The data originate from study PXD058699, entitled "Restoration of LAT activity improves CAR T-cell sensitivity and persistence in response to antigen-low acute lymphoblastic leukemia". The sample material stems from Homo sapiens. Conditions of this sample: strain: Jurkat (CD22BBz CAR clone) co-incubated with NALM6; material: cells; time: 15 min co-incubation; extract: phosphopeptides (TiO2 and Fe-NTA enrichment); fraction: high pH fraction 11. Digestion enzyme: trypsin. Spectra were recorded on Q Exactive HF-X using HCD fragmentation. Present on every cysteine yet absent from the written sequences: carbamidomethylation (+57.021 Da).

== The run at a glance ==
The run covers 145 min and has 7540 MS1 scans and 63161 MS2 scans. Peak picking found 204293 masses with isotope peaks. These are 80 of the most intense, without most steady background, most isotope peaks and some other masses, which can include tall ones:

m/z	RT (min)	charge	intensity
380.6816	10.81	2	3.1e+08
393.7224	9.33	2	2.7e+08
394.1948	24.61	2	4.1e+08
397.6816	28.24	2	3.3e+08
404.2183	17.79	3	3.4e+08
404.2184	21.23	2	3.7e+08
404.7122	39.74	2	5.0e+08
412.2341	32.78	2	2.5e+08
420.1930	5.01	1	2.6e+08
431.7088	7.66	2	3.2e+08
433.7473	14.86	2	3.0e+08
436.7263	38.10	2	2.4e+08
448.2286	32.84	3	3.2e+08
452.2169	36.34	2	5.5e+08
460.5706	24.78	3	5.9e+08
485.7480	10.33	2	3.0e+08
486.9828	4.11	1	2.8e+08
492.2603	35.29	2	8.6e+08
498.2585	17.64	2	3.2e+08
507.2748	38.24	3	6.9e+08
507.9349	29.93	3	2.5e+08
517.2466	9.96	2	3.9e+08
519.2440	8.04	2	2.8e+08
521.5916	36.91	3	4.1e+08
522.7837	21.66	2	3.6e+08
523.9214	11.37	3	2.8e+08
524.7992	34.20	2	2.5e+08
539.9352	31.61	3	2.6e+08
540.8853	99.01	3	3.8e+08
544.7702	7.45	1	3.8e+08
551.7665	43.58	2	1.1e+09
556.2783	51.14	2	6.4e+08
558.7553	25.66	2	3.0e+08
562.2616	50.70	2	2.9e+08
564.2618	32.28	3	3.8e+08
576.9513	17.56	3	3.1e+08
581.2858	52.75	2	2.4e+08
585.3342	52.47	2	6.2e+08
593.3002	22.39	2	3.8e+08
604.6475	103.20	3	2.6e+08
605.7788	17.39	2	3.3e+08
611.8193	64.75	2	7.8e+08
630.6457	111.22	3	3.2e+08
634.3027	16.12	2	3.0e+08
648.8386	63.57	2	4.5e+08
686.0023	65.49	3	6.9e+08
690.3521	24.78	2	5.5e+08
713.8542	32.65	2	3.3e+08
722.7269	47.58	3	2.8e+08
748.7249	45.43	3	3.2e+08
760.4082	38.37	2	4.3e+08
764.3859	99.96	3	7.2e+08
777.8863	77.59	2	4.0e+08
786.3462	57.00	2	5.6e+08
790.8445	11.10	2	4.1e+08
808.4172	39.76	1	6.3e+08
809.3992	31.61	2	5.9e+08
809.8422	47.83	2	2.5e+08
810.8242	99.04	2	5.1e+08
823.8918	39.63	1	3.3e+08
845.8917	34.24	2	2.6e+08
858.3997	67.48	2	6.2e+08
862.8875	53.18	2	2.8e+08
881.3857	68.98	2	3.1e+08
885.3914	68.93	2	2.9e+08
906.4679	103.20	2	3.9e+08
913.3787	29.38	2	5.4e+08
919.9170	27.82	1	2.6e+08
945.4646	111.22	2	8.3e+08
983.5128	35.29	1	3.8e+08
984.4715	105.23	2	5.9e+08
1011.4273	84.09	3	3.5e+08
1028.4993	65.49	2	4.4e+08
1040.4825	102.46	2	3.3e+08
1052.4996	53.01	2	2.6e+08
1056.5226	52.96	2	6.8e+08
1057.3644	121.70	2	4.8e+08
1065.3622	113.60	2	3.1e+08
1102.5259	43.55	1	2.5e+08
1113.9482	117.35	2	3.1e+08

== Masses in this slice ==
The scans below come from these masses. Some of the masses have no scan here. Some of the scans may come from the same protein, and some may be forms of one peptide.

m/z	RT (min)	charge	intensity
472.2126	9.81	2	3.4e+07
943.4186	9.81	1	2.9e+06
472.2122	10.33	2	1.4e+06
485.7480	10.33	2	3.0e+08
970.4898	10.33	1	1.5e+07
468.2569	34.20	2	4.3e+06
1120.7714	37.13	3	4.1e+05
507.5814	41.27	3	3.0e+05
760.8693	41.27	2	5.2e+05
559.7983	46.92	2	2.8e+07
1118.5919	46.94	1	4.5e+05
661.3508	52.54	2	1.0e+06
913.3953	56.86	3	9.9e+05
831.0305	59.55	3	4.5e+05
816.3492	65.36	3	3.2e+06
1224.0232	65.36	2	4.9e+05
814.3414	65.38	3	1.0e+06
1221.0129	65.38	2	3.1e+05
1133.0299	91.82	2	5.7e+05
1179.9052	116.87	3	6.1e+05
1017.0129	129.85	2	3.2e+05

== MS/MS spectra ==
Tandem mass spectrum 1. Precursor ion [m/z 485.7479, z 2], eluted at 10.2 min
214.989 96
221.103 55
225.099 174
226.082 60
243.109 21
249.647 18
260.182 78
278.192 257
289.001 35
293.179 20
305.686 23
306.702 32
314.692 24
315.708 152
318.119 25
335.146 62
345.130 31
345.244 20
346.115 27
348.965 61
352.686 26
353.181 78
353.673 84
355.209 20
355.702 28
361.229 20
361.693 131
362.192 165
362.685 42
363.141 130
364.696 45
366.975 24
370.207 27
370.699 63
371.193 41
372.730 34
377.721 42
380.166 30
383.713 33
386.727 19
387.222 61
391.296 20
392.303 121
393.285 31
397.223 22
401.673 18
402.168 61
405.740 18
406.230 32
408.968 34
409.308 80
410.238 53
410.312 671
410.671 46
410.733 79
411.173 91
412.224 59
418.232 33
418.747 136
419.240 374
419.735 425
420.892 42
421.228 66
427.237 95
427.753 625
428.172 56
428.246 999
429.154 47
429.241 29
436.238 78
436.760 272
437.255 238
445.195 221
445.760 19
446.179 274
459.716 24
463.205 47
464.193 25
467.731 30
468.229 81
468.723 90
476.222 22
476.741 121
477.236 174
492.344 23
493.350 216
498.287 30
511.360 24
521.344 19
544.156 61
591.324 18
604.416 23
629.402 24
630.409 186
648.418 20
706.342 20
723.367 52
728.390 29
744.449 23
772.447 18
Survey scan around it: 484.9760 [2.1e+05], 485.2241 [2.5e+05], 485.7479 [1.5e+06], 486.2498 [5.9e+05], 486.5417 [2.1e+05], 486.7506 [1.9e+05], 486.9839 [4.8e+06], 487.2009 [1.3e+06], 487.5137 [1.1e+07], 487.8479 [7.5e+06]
Ion assignments:
* 225.099 = b2-H2O
* 226.082 = b2-NH3
* 243.109 = b2
* 315.708 = y5-H3PO4++
* 361.693 = b6-H3PO4++
* 363.141 = b3-NH3
* 364.696 = y5++
* 372.730 = y6-H3PO4++
* 380.166 = b3
* 392.303 = y3-H2O
* 393.285 = y3-NH3
* 401.673 = b6-H2O++
* 402.168 = b6-NH3++
* 410.312 = y3
* 436.760 = prec-H3PO4++
* 463.205 = b4-H3PO4
* 476.741 = prec-H2O++
* 477.236 = prec-NH3++
* 493.350 = y4-H3PO4
* 544.156 = b4-NH3
* 591.324 = y4
* 630.409 = y5-H3PO4
* 728.390 = y5
* 744.449 = y6-H3PO4
Match: QNHT(ph)PR(+6)K(+4)
Probability: 99%

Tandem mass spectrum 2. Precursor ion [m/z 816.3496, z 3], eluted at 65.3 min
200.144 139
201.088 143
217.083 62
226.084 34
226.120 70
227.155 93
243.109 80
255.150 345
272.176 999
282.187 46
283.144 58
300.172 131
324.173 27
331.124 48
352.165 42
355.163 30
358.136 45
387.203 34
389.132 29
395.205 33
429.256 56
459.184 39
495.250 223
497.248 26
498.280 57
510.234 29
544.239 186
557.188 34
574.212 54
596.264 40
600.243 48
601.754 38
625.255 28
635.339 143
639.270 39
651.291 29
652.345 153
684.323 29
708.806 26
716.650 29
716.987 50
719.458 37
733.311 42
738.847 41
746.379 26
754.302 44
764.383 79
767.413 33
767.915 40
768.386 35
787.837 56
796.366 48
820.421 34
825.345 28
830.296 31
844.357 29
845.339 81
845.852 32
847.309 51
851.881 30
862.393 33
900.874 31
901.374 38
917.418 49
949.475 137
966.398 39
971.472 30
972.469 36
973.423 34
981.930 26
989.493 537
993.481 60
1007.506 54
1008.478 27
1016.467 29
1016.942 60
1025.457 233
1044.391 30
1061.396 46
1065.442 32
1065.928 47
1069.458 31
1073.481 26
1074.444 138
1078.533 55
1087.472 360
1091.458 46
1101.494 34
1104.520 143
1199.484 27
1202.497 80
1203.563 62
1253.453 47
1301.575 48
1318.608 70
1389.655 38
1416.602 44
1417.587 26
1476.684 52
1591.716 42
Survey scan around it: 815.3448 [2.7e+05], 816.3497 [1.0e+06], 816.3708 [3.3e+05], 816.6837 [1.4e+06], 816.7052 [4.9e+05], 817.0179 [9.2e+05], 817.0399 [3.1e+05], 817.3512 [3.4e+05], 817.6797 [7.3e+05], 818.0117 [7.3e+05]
Ion assignments:
* 217.083 = SE internal
* 226.120 = PQ internal
* 243.109 = NQ internal
* 272.176 = a2
* 282.187 = y2
* 300.172 = b2
* 331.124 = SEN internal
* 355.163 = PQE internal
* 358.136 = NQD internal
* 387.203 = b3
* 389.132 = DSAD internal
* 429.256 = y3
* 459.184 = SENQ internal
* 495.250 = y8-H3PO4++
* 498.280 = y4-H3PO4
* 544.239 = y8++
* 596.264 = y4
* 601.754 = y9++
* 635.339 = y5-H3PO4
* 651.291 = y10++
* 708.806 = y11++
* 733.311 = y5
* 738.847 = y13-H3PO4++
* 764.383 = y6-H3PO4
* 787.837 = y13++
* 796.366 = y14-H3PO4++
* 844.357 = y6-H2O
* 845.339 = y14++
* 900.874 = y15-NH3++
* 901.374 = y15-NH3++ isotope
* 917.418 = y16-H3PO4++
* 966.398 = y16++
* 981.930 = y17-H3PO4++
* 989.493 = y8-H3PO4
* 1025.457 = y18-H3PO4++
* 1065.442 = y18-H2O++
* 1065.928 = y18-NH3++
* 1069.458 = y8-H2O
* 1074.444 = y18++
* 1087.472 = y8
* 1104.520 = y9-H3PO4
* 1202.497 = y9
* 1203.563 = y10-H3PO4
* 1301.575 = y10
* 1318.608 = y11-H3PO4
* 1389.655 = y12-H3PO4
* 1416.602 = y11
* 1476.684 = y13-H3PO4
* 1591.716 = y14-H3PO4
Match: WISENQDSADVDPQEHS(ph)FTR(+6)
Probability: 98%

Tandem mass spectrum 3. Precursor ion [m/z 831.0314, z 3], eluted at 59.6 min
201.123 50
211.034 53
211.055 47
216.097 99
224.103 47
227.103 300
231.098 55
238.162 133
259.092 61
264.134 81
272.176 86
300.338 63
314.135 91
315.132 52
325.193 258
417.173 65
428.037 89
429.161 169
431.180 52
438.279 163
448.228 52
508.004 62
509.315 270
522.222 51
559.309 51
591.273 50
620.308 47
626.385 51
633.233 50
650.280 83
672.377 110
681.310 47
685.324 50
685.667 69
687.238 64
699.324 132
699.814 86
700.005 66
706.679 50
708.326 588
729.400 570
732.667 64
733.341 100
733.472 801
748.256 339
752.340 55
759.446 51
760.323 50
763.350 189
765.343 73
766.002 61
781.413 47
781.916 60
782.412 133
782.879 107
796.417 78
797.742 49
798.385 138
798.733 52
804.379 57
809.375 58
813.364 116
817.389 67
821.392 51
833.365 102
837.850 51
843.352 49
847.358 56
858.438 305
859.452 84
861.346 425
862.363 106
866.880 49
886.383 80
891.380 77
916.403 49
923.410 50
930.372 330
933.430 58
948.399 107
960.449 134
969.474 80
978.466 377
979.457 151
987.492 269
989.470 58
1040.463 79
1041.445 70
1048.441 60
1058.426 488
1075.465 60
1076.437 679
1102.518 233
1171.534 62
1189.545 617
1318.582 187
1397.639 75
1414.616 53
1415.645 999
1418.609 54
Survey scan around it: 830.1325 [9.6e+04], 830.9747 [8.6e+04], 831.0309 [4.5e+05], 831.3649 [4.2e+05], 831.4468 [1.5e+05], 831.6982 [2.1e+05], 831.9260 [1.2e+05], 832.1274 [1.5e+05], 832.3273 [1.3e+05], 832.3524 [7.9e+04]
Ion assignments:
* 201.123 = LS internal
* 216.097 = SQ internal
* 227.103 = PE internal
* 231.098 = EE-CO internal
* 238.162 = y2
* 259.092 = EE internal
* 314.135 = PES internal
* 325.193 = y3
* 429.161 = PESD internal
* 431.180 = b7++
* 438.279 = y4
* 448.228 = b4-H3PO4
* 509.315 = y5
* 633.233 = b5
* 650.280 = b6-H3PO4
* 672.377 = y6
* 699.324 = y13-H2O++
* 699.814 = y13-NH3++
* 708.326 = y13++
* 729.400 = y7
* 748.256 = b6
* 763.350 = y14-H2O++
* 858.438 = y8
* 861.346 = b7
* 930.372 = b8-H2O
* 969.474 = y9-H2O
* 978.466 = b9-H3PO4
* 987.492 = y9
* 1048.441 = a9
* 1058.426 = b9-H2O
* 1076.437 = b9
* 1102.518 = y10
* 1171.534 = y11-H2O
* 1189.545 = y11
* 1318.582 = y12
* 1397.639 = y13-H2O
* 1415.645 = y13
Match: SR(+6)S(ph)ESDLSQPESDEEGYALSGR(+6)
Probability: 60%
Next best: S(ph)R(+6)SESDLSQPESDEEGYALSGR(+6) 20%; SR(+6)SES(ph)DLSQPESDEEGYALSGR(+6) 20%

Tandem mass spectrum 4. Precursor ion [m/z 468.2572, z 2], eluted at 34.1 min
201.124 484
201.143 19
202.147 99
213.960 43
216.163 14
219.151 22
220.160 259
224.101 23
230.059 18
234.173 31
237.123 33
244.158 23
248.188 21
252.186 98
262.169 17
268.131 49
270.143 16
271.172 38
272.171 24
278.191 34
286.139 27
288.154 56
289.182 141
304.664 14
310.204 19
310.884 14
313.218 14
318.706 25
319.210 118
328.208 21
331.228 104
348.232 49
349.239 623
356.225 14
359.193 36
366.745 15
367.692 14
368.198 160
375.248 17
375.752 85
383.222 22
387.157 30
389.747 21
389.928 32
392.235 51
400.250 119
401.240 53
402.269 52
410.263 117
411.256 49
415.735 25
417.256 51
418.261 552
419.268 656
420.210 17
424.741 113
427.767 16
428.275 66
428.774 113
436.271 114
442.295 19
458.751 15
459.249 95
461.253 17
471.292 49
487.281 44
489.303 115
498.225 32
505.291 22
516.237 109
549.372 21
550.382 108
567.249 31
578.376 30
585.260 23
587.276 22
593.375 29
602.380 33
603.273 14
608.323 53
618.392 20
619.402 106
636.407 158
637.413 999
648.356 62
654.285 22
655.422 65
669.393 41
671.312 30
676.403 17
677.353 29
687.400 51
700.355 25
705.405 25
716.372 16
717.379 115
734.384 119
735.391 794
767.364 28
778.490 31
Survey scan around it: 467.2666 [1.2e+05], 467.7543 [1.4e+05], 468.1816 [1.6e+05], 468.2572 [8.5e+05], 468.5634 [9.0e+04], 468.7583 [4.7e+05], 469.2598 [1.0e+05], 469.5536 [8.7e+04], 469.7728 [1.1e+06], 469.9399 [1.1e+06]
Ion assignments:
* 201.124 = b2
* 216.163 = K(+4)T-H2O internal
* 234.173 = K(+4)T internal
* 248.188 = y2
* 270.143 = b3-H2O
* 288.154 = b3
* 319.210 = y6-H3PO4++
* 331.228 = y3-H2O
* 349.239 = y3
* 359.193 = y6-H2O++
* 368.198 = y6++
* 387.157 = SS(ph)K(+4) internal
* 419.268 = prec-H3PO4++
* 459.249 = prec-H2O++
* 489.303 = b5-H3PO4
* 498.225 = S(ph)K(+4)TP internal
* 550.382 = y5-H3PO4
* 587.276 = b5
* 637.413 = y6-H3PO4
* 648.356 = y5
* 687.400 = b7-H3PO4
* 717.379 = y6-H2O
* 735.391 = y6
* 767.364 = b7-H2O
Match: TVSS(ph)K(+4)TPK(+4)
Probability: 70%
Next best: TVSSK(+4)T(ph)PK(+4) 15%; TVSK(+4)S(ph)TPK(+4) 10%

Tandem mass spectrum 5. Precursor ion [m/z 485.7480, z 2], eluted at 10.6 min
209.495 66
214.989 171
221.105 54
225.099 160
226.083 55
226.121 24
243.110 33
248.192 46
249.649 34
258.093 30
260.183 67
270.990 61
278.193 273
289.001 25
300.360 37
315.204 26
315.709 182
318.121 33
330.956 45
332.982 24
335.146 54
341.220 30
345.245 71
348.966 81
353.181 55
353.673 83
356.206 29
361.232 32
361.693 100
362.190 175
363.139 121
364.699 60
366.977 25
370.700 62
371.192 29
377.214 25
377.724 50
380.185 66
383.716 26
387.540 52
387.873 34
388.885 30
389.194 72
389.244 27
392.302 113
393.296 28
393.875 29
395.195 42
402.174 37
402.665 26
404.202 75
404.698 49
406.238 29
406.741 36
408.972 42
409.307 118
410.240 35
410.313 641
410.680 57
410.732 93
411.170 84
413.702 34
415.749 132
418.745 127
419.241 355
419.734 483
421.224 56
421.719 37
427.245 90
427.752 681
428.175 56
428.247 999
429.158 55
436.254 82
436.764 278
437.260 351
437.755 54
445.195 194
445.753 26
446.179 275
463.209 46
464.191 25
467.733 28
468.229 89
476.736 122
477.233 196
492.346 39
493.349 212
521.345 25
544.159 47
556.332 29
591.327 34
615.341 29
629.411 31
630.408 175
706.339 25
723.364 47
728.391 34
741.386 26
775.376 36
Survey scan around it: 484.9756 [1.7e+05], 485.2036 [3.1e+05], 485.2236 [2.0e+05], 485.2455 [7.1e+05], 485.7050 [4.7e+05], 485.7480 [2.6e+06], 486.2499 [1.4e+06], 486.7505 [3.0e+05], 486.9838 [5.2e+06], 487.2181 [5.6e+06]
The same precursor as scan 1 and at about the same time. Shared peaks include scan 1's b2, y3, y4, y5 and y5++.
Ion assignments:
* 225.099 = b2-H2O
* 226.083 = b2-NH3
* 243.110 = b2
* 315.709 = y5-H3PO4++
* 361.693 = b6-H3PO4++
* 363.139 = b3-NH3
* 364.699 = y5++
* 392.302 = y3-H2O
* 402.174 = b6-NH3++
* 410.313 = y3
* 410.680 = b6++
* 421.719 = y6++
* 436.764 = prec-H3PO4++
* 463.209 = b4-H3PO4
* 477.233 = prec-NH3++
* 493.349 = y4-H3PO4
* 544.159 = b4-NH3
* 591.327 = y4
* 630.408 = y5-H3PO4
* 728.391 = y5
Match: QNHT(ph)PR(+6)K(+4)
Probability: 99%

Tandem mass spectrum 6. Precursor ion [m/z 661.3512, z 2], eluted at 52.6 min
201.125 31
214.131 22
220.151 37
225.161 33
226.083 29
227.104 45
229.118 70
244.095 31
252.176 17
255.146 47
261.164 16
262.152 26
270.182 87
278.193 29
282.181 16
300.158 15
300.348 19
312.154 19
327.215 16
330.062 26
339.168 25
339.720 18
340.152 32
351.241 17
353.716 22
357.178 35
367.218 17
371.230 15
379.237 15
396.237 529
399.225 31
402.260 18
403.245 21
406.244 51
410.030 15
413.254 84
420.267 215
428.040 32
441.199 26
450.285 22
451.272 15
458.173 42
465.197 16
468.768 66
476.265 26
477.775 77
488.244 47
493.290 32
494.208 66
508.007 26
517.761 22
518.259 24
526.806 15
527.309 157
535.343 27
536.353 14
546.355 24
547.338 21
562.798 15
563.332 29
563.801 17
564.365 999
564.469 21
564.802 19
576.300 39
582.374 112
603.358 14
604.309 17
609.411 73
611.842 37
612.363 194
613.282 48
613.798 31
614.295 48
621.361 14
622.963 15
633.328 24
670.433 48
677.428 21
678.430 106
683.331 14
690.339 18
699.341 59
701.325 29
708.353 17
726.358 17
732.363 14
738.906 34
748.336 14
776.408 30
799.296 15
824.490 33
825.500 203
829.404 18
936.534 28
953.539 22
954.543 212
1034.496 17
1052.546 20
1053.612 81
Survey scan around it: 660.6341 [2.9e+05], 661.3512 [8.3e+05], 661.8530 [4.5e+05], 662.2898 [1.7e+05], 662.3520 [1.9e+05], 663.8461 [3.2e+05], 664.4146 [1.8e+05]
Ion assignments:
* 252.176 = y2
* 270.182 = b3
* 339.720 = y7-H3PO4++
* 371.230 = a4
* 399.225 = b4
* 402.260 = y4-H2O
* 403.245 = y4-NH3
* 413.254 = y8-H3PO4++
* 420.267 = y4
* 477.775 = y9-H3PO4++
* 517.761 = y9-H2O++
* 518.259 = y9-H2O++ isotope
* 527.309 = y10-H3PO4++
* 576.300 = y10++
* 609.411 = y6
* 612.363 = prec-H3PO4++
* 678.430 = y7-H3PO4
* 776.408 = y7
* 825.500 = y8-H3PO4
* 954.543 = y9-H3PO4
* 1053.612 = y10-H3PO4
Match: GIVEFS(ph)GK(+4)PAAR(+6)
Probability: 99%

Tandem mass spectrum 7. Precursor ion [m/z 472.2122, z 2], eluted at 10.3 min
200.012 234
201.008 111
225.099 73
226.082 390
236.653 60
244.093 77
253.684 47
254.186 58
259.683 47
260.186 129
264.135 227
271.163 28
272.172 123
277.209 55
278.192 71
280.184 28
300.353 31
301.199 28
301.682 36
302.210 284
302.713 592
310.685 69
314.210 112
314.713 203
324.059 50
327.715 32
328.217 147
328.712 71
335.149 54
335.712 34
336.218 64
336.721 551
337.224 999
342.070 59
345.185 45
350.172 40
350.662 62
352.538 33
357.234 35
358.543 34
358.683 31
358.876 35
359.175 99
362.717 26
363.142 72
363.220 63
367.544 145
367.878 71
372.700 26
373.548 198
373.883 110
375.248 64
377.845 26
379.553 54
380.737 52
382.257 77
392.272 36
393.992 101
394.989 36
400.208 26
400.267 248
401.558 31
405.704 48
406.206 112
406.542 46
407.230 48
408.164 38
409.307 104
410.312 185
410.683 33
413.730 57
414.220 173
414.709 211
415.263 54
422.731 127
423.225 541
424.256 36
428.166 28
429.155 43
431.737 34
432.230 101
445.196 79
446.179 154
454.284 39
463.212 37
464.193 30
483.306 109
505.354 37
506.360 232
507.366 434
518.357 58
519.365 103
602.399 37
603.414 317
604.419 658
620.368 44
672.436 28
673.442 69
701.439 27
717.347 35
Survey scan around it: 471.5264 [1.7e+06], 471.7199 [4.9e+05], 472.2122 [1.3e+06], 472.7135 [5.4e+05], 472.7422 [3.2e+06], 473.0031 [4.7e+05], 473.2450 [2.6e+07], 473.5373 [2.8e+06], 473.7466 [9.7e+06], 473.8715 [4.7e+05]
Ion assignments:
* 226.082 = b2
* 310.685 = y5-H3PO4++
* 335.149 = a3
* 350.172 = b6-H3PO4++
* 350.662 = y5-H2O++
* 363.142 = b3
* 382.257 = y3-H2O
* 400.267 = y3
* 423.225 = prec-H3PO4++
* 446.179 = b4-H3PO4
* 463.212 = prec-H2O++
* 483.306 = y4-H3PO4
* 620.368 = y5-H3PO4
Match: (pyro)-QNHT(ph)PRK
Probability: 95%

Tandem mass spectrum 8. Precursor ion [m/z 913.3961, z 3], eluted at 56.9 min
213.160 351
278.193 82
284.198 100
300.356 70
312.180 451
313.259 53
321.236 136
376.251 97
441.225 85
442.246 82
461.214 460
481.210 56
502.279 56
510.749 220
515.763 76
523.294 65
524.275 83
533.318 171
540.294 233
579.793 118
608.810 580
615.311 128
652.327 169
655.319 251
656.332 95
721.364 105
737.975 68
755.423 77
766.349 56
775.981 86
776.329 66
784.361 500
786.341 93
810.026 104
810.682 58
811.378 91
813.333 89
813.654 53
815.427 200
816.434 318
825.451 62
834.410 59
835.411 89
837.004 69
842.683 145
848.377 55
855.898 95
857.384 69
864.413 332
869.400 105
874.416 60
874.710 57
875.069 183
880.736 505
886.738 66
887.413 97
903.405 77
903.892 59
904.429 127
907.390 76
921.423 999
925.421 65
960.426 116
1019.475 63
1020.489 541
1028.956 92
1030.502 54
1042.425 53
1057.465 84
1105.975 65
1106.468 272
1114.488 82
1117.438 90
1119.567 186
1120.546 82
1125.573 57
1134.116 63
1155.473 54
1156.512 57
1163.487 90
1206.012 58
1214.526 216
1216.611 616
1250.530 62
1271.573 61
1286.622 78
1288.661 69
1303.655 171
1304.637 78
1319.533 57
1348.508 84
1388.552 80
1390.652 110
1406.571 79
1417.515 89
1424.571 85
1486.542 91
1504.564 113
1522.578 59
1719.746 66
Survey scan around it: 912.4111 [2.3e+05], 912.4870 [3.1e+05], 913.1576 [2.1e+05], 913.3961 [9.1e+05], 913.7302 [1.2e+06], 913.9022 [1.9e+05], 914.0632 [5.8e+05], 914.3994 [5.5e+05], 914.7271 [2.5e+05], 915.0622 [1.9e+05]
Ion assignments:
* 213.160 = b2
* 284.198 = b3
* 312.180 = y2
* 441.225 = y3
* 461.214 = y7++
* 481.210 = VHED internal
* 510.749 = y8++
* 540.294 = y4
* 608.810 = y10++
* 652.327 = y11++
* 655.319 = y5
* 721.364 = b7
* 766.349 = y6-H2O
* 784.361 = y6
* 811.378 = y14++
* 835.411 = b8
* 842.683 = y22+++
* 880.736 = prec-H3PO4+++
* 903.405 = y7-H2O
* 904.429 = b9-H3PO4
* 907.390 = prec-H2O+++
* 921.423 = y7
* 960.426 = y17-H3PO4++
* 1020.489 = y8
* 1028.956 = y18-H3PO4++
* 1042.425 = b19++
* 1057.465 = y19-H3PO4++
* 1106.468 = y19++
* 1114.488 = y20-H3PO4++
* 1117.438 = b10
* 1119.567 = y9
* 1163.487 = y20++
* 1214.526 = y22-H3PO4++
* 1216.611 = y10
* 1250.530 = b12-H3PO4
* 1286.622 = y11-NH3
* 1303.655 = y11
* 1348.508 = b12
* 1417.515 = b13-H2O
* 1424.571 = b14-H3PO4
* 1504.564 = b14-H2O
* 1522.578 = b14
Match: VLAENGHNS(ph)DCASSPVVHEDVEMR(+6)
Probability: 99%

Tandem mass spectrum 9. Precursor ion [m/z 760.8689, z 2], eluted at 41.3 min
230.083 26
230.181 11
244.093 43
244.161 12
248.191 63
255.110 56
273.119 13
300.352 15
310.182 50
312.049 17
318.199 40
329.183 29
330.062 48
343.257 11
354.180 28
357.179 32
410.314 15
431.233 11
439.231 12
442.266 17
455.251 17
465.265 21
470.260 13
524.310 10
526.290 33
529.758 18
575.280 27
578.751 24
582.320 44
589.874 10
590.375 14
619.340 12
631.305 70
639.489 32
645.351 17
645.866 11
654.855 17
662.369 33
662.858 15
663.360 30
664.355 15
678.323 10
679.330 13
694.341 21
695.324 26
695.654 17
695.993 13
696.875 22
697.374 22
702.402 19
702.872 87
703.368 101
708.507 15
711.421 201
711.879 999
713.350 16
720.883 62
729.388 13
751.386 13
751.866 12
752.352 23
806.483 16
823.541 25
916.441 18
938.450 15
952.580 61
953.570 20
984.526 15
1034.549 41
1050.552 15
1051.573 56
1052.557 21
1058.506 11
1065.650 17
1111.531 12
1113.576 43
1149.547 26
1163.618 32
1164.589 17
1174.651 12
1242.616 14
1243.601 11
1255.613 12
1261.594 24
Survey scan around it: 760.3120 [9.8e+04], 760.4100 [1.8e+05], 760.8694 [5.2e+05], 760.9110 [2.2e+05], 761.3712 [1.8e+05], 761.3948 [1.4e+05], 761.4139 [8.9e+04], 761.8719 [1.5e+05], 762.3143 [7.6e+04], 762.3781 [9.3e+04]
Ion assignments:
* 255.110 = b3-H2O
* 273.119 = b3
* 310.182 = y2
* 354.180 = b4-H2O
* 526.290 = y9-H3PO4++
* 575.280 = y9++
* 619.340 = y11-H3PO4++
* 654.855 = y12-H3PO4++
* 711.879 = prec-H3PO4++
* 751.866 = prec-H2O++
* 752.352 = prec-NH3++
* 938.450 = y7
* 984.526 = b10-H3PO4
* 1051.573 = y9-H3PO4
* 1113.576 = b11-H3PO4
* 1149.547 = y9
* 1242.616 = b12-H3PO4
Match: NASVPNLR(+6)GS(ph)EER(+6)
Probability: 99%

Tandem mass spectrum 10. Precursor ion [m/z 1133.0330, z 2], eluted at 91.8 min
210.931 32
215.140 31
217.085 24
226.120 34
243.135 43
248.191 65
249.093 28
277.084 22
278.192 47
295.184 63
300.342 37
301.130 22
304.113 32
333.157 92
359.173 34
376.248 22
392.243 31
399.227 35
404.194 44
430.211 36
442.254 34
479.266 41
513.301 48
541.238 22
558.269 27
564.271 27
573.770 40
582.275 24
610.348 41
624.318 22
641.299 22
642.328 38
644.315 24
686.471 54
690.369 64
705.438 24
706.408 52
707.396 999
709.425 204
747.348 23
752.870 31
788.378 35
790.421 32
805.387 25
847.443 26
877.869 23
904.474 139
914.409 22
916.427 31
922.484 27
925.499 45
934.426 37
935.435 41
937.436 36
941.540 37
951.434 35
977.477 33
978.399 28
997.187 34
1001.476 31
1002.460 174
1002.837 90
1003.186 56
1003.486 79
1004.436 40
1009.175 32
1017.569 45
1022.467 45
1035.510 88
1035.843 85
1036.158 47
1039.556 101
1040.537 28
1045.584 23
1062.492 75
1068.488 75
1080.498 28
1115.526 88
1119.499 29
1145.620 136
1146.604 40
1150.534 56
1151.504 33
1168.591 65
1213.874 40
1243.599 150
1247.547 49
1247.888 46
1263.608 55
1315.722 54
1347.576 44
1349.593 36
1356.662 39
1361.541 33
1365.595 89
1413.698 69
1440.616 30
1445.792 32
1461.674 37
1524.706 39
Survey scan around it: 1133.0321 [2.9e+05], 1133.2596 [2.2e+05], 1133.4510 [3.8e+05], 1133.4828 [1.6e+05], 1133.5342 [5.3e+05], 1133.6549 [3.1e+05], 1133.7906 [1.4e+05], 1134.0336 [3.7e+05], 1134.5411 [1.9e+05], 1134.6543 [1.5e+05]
Ion assignments:
* 249.093 = TM(ox) internal
* 277.084 = M(ox)E internal
* 295.184 = y2
* 333.157 = b3
* 404.194 = b4
* 430.211 = PAFN internal
* 442.254 = y3
* 558.269 = b6-H2O
* 610.348 = y5
* 690.369 = y6-NH3
* 707.396 = y6
* 790.421 = y7-H3PO4
* 847.443 = y8-H3PO4
* 904.474 = y9-H3PO4
* 1002.460 = y9
* 1004.436 = b10-H2O
* 1017.569 = y10-H3PO4
* 1022.467 = b10
* 1115.526 = y10
* 1145.620 = y12-H3PO4
* 1150.534 = b12
* 1243.599 = y12
* 1263.608 = b13
* 1315.722 = y14-H3PO4
* 1356.662 = y13
* 1413.698 = y14
Match: FGQAATM(ox)EGIGAIGGT(ph)PPAFNR(+6)
Probability: 99%

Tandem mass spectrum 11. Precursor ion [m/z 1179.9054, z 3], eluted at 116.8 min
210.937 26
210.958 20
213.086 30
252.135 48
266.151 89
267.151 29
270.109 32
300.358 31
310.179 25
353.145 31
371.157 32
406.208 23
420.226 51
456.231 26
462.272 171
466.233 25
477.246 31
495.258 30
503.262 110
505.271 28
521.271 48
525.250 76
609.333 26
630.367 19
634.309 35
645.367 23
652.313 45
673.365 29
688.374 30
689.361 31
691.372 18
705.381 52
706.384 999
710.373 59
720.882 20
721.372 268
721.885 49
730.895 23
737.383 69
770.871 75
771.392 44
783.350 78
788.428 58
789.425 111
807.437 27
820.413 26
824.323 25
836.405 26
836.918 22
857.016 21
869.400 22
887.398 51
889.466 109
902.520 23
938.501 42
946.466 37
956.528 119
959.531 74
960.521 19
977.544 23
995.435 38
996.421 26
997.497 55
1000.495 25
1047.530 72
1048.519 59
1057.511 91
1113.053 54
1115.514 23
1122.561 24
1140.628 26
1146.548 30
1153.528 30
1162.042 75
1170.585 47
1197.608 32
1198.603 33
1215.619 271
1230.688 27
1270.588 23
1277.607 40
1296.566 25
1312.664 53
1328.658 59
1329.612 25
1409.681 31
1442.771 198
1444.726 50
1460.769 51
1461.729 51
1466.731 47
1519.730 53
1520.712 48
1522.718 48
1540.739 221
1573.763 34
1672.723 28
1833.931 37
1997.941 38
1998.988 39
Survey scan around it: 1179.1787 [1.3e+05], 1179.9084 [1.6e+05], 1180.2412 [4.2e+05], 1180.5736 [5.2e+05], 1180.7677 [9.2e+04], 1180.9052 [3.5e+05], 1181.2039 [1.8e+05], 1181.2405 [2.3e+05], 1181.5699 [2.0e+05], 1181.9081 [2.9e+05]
Ion assignments:
* 213.086 = PD internal
* 252.135 = PPG internal
* 266.151 = PPA internal
* 270.109 = PDG internal
* 310.179 = y2
* 371.157 = PDGT internal
* 420.226 = PAPPG internal
* 462.272 = PPAPV internal
* 495.258 = y4-NH3
* 521.271 = PPGPAT internal
* 525.250 = b6
* 609.333 = y5
* 673.365 = y13-H3PO4++
* 688.374 = y6-H2O
* 689.361 = y6-NH3
* 706.384 = y6
* 721.372 = b8
* 721.885 = y14-H3PO4++
* 770.871 = y14++
* 789.425 = y7-H3PO4
* 836.405 = y15++
* 869.400 = y7-H2O
* 887.398 = y7
* 889.466 = b10
* 902.520 = y8-H3PO4
* 946.466 = b11
* 959.531 = y9-H3PO4
* 1000.495 = y8
* 1047.530 = b12
* 1057.511 = y9
* 1113.053 = y22-H3PO4++
* 1153.528 = y22-NH3++
* 1162.042 = y22++
* 1170.585 = y10
* 1197.608 = b14-H2O
* 1198.603 = b14-H2O isotope
* 1215.619 = b14
* 1230.688 = y12-H3PO4
* 1312.664 = b15
* 1328.658 = y12
* 1442.771 = y14-H3PO4
* 1466.731 = b17
* 1522.718 = y14-H2O
* 1540.739 = y14
* 1997.941 = b22
Match: GAMPPAPVPAGTPAPPGPATMMPDGTLGLT(ph)PPTTER(+6)
Probability: 99%

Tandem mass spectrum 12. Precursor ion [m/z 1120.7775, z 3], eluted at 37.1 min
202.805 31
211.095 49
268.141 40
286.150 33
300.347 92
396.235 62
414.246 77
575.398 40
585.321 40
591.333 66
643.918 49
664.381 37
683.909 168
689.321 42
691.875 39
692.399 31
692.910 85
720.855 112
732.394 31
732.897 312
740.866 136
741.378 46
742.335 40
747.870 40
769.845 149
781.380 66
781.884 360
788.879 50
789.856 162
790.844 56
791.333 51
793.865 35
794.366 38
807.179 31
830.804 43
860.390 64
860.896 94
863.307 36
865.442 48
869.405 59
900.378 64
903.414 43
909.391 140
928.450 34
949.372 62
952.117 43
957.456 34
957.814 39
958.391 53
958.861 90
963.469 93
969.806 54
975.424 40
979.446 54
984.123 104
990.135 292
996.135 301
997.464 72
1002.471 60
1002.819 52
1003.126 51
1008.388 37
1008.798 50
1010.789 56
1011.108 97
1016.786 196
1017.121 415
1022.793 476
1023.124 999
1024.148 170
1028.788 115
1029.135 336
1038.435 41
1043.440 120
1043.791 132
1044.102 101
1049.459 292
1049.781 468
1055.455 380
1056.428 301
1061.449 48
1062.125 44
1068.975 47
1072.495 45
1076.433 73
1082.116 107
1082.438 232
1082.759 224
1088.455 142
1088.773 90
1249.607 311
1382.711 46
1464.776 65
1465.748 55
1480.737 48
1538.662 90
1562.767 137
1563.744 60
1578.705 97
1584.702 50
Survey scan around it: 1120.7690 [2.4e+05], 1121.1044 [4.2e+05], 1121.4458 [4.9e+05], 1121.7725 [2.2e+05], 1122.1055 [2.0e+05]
Ion assignments: none
Match: unidentified

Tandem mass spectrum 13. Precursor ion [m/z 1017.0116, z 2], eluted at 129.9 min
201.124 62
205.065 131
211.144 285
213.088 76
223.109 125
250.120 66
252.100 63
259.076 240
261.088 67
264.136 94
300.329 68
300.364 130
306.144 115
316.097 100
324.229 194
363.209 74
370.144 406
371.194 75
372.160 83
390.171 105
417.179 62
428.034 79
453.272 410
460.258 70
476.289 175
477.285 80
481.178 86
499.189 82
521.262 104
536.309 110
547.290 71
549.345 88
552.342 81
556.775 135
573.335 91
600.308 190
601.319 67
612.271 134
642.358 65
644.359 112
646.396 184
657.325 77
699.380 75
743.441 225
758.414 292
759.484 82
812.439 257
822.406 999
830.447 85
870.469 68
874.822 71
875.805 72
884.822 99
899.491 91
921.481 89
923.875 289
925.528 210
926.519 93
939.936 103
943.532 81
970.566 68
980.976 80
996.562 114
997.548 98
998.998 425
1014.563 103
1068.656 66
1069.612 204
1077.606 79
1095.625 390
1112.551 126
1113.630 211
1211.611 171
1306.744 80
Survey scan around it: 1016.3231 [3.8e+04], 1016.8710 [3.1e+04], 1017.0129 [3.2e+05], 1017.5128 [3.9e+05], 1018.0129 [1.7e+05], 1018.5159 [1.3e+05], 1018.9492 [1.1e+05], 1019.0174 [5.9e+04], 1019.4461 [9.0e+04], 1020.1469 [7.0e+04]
Ion assignments:
* 201.124 = b2
* 223.109 = y2
* 306.144 = y3-CH4SO
* 324.229 = PLL internal
* 370.144 = y3
* 371.194 = b4-H3PO4
* 372.160 = LEM(ox)-H2O internal
* 390.171 = LEM(ox) internal
* 453.272 = PLLE internal
* 460.258 = PPPPA internal
* 476.289 = PPPAI internal
* 481.178 = y4-H2O
* 499.189 = y4
* 549.345 = PPAIAV internal
* 600.308 = PLLEM(ox) internal
* 612.271 = y5
* 657.325 = PLLEM(ox)G internal
* 758.414 = y7-CH4SO
* 822.406 = y7
* 830.447 = b9-H3PO4
* 921.481 = y8
* 943.532 = b10-H3PO4
* 1014.563 = b11-H3PO4
* 1112.551 = b11
* 1113.630 = b12-H3PO4
* 1211.611 = b12
* 1306.744 = y13-CH4SO
Match: LSTS(ph)PPPPAIAVPLLEM(ox)GF
Probability: 80%
Next best: LST(ph)SPPPPAIAVPLLEM(ox)GF 15%

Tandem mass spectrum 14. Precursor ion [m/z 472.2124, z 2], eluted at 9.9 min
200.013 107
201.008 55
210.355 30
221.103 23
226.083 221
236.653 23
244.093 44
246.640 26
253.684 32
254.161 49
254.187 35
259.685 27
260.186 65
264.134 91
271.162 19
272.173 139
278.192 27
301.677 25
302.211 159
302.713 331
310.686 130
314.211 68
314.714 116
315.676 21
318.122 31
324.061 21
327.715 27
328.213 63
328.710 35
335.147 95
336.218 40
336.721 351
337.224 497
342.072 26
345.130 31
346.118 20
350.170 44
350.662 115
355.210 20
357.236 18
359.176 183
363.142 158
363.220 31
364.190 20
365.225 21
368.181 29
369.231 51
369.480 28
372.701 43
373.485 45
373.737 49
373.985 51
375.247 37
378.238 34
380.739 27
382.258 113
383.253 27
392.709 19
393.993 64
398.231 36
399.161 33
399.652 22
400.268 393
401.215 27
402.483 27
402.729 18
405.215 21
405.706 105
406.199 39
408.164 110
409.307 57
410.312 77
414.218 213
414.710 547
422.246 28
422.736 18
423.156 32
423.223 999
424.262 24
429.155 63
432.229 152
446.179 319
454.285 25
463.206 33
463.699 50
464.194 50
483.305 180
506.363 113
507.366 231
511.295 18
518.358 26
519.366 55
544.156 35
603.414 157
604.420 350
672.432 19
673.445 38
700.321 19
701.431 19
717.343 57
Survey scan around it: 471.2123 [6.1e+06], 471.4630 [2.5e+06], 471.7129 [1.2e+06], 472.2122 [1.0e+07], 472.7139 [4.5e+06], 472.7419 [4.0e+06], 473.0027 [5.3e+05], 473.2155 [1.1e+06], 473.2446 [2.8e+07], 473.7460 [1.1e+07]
The same precursor as scan 7 and at about the same time. Shared peaks include scan 7's b2, b3 and y3.
Ion assignments:
* 226.083 = b2
* 310.686 = y5-H3PO4++
* 335.147 = a3
* 345.130 = b3-H2O
* 346.118 = b3-NH3
* 350.170 = b6-H3PO4++
* 363.142 = b3
* 382.258 = y3-H2O
* 399.161 = b6++
* 400.268 = y3
* 423.223 = prec-H3PO4++
* 446.179 = b4-H3PO4
* 463.206 = prec-H2O++
* 463.699 = prec-NH3++
* 483.305 = y4-H3PO4
* 544.156 = b4
Match: (pyro)-QNHT(ph)PRK
Probability: 95%

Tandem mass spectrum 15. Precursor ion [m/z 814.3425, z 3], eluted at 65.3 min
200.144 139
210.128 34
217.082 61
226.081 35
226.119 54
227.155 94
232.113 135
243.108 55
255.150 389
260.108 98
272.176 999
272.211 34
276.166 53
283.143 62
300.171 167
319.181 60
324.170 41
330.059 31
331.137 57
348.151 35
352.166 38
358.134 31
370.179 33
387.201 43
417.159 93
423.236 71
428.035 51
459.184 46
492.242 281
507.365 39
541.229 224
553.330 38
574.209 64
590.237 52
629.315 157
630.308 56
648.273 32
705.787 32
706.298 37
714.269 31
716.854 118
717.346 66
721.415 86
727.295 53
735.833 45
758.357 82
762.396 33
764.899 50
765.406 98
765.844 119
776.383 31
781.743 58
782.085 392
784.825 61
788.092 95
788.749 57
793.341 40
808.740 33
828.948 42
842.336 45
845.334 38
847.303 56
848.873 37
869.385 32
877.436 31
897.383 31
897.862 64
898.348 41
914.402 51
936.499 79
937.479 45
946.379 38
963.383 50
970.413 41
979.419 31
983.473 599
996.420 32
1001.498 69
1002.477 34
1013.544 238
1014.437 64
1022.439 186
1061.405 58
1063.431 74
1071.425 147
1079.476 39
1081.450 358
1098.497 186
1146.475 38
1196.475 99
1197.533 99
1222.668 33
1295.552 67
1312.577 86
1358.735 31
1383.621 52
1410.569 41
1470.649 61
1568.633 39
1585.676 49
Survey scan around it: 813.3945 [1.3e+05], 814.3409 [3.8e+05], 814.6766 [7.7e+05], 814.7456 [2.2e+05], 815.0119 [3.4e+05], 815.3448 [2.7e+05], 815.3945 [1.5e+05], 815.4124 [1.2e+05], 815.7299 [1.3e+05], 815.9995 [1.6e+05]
Against scan 2, the neutral mass is about 6.02 Da lighter. Recurring here: that scan's b2 and b3. Shifted by that mass: that scan's y2 to 276.166, y3 to 423.236, y4 to 590.237, y5 to 727.295, y8 to 1081.450.
Ion assignments:
* 217.082 = SE internal
* 226.119 = PQ internal
* 243.108 = NQ internal
* 272.176 = a2
* 276.166 = y2
* 300.171 = b2
* 358.134 = NQD internal
* 387.201 = b3
* 423.236 = y3
* 459.184 = SENQ internal
* 492.242 = y8-H3PO4++
* 541.229 = y8++
* 590.237 = y4
* 629.315 = y5-H3PO4
* 648.273 = y10++
* 705.787 = y11++
* 727.295 = y5
* 735.833 = y13-H3PO4++
* 758.357 = b6
* 784.825 = y13++
* 793.341 = y14-H3PO4++
* 842.336 = y14++
* 897.862 = y15-NH3++
* 914.402 = y16-H3PO4++
* 963.383 = y16++
* 983.473 = y8-H3PO4
* 1022.439 = y18-H3PO4++
* 1063.431 = y8-H2O
* 1071.425 = y18++
* 1081.450 = y8
* 1098.497 = y9-H3PO4
* 1146.475 = b10
* 1196.475 = y9
* 1295.552 = y10
* 1312.577 = y11-H3PO4
* 1383.621 = y12-H3PO4
* 1410.569 = y11
* 1470.649 = y13-H3PO4
* 1568.633 = y13
* 1585.676 = b14
Match: WISENQDSADVDPQEHS(ph)FTR
Probability: 99%

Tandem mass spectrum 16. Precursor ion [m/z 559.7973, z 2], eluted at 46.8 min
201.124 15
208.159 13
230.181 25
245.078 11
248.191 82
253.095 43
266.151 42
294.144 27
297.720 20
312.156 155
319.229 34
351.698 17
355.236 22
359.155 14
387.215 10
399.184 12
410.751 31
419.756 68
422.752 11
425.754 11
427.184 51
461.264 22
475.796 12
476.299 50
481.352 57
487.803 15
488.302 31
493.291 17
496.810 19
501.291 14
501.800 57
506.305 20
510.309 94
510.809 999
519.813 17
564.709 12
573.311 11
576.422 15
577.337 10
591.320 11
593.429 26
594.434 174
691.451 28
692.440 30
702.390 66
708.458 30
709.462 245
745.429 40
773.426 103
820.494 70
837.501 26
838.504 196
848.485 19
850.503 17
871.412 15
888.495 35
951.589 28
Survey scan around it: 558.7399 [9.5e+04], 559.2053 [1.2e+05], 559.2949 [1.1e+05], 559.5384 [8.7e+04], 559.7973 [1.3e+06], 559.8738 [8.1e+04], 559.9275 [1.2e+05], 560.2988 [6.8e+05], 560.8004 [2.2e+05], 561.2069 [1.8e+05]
Ion assignments:
* 230.181 = y2-H2O
* 245.078 = ED internal
* 248.191 = y2
* 253.095 = a2
* 297.720 = y5++
* 312.156 = b3-H3PO4
* 319.229 = y3
* 351.698 = b6-H3PO4++
* 355.236 = y6++
* 387.215 = b7-H3PO4++
* 410.751 = y7-H2O++
* 419.756 = y7++
* 427.184 = b4-H3PO4
* 476.299 = y8++
* 481.352 = y4
* 510.809 = prec-H3PO4++
* 594.434 = y5
* 691.451 = y6-H2O
* 692.440 = y6-NH3
* 702.390 = b6-H3PO4
* 709.462 = y6
* 773.426 = b7-H3PO4
* 820.494 = y7-H2O
* 838.504 = y7
* 951.589 = y8
Match: S(ph)LEDLR(+6)APK(+4)
Probability: 99%

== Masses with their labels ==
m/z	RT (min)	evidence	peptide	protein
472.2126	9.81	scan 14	(pyro)-QNHT(ph)PRK	NONO
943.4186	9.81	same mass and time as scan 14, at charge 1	(pyro)-QNHT(ph)PRK	NONO
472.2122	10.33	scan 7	(pyro)-QNHT(ph)PRK	NONO
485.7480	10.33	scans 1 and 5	QNHT(ph)PR(+6)K(+4)	NONO
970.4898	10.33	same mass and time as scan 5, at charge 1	QNHT(ph)PR(+6)K(+4)	NONO
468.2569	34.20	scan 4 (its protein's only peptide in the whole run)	TVSS(ph)K(+4)TPK(+4) (site uncertain)	GRIN3B (rests on one peptide)
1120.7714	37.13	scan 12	no label	-
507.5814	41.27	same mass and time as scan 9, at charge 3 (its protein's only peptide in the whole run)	NASVPNLR(+6)GS(ph)EER(+6)	MTFR1L (rests on one peptide)
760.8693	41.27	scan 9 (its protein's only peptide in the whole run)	NASVPNLR(+6)GS(ph)EER(+6)	MTFR1L (rests on one peptide)
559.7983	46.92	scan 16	S(ph)LEDLR(+6)APK(+4)	DENND1A
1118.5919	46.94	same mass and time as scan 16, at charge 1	S(ph)LEDLR(+6)APK(+4)	DENND1A
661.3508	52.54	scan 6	GIVEFS(ph)GK(+4)PAAR(+6)	NONO
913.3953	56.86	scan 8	VLAENGHNS(ph)DCASSPVVHEDVEMR(+6)	HERC1
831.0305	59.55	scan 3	SR(+6)S(ph)ESDLSQPESDEEGYALSGR(+6) (site uncertain)	HERC1
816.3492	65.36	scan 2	WISENQDSADVDPQEHS(ph)FTR(+6)	HERC1
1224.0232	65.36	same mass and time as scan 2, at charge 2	WISENQDSADVDPQEHS(ph)FTR(+6)	HERC1
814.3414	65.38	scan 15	WISENQDSADVDPQEHS(ph)FTR	HERC1
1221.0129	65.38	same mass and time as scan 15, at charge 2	WISENQDSADVDPQEHS(ph)FTR	HERC1
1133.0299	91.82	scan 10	FGQAATM(ox)EGIGAIGGT(ph)PPAFNR(+6)	NONO
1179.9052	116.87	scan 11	GAMPPAPVPAGTPAPPGPATMMPDGTLGLT(ph)PPTTER(+6)	NONO
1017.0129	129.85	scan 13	LSTS(ph)PPPPAIAVPLLEM(ox)GF (site uncertain)	HERC1

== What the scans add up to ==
- Scans 1, 5, 6, 7, 10, 11 and 14: 4 peptides of Non-POU domain-containing octamer-binding protein (NONO, Q15233). These scans cover residues 12-18, 191-202 and 399-456 of its 471 residues.
- Scans 2, 3, 8, 13 and 15: 4 peptides of Probable E3 ubiquitin-protein ligase HERC1 (HERC1, Q15751). These scans cover residues 1326-1345, 1510-1531, 2537-2560 and 2744-2762 of its 4861 residues.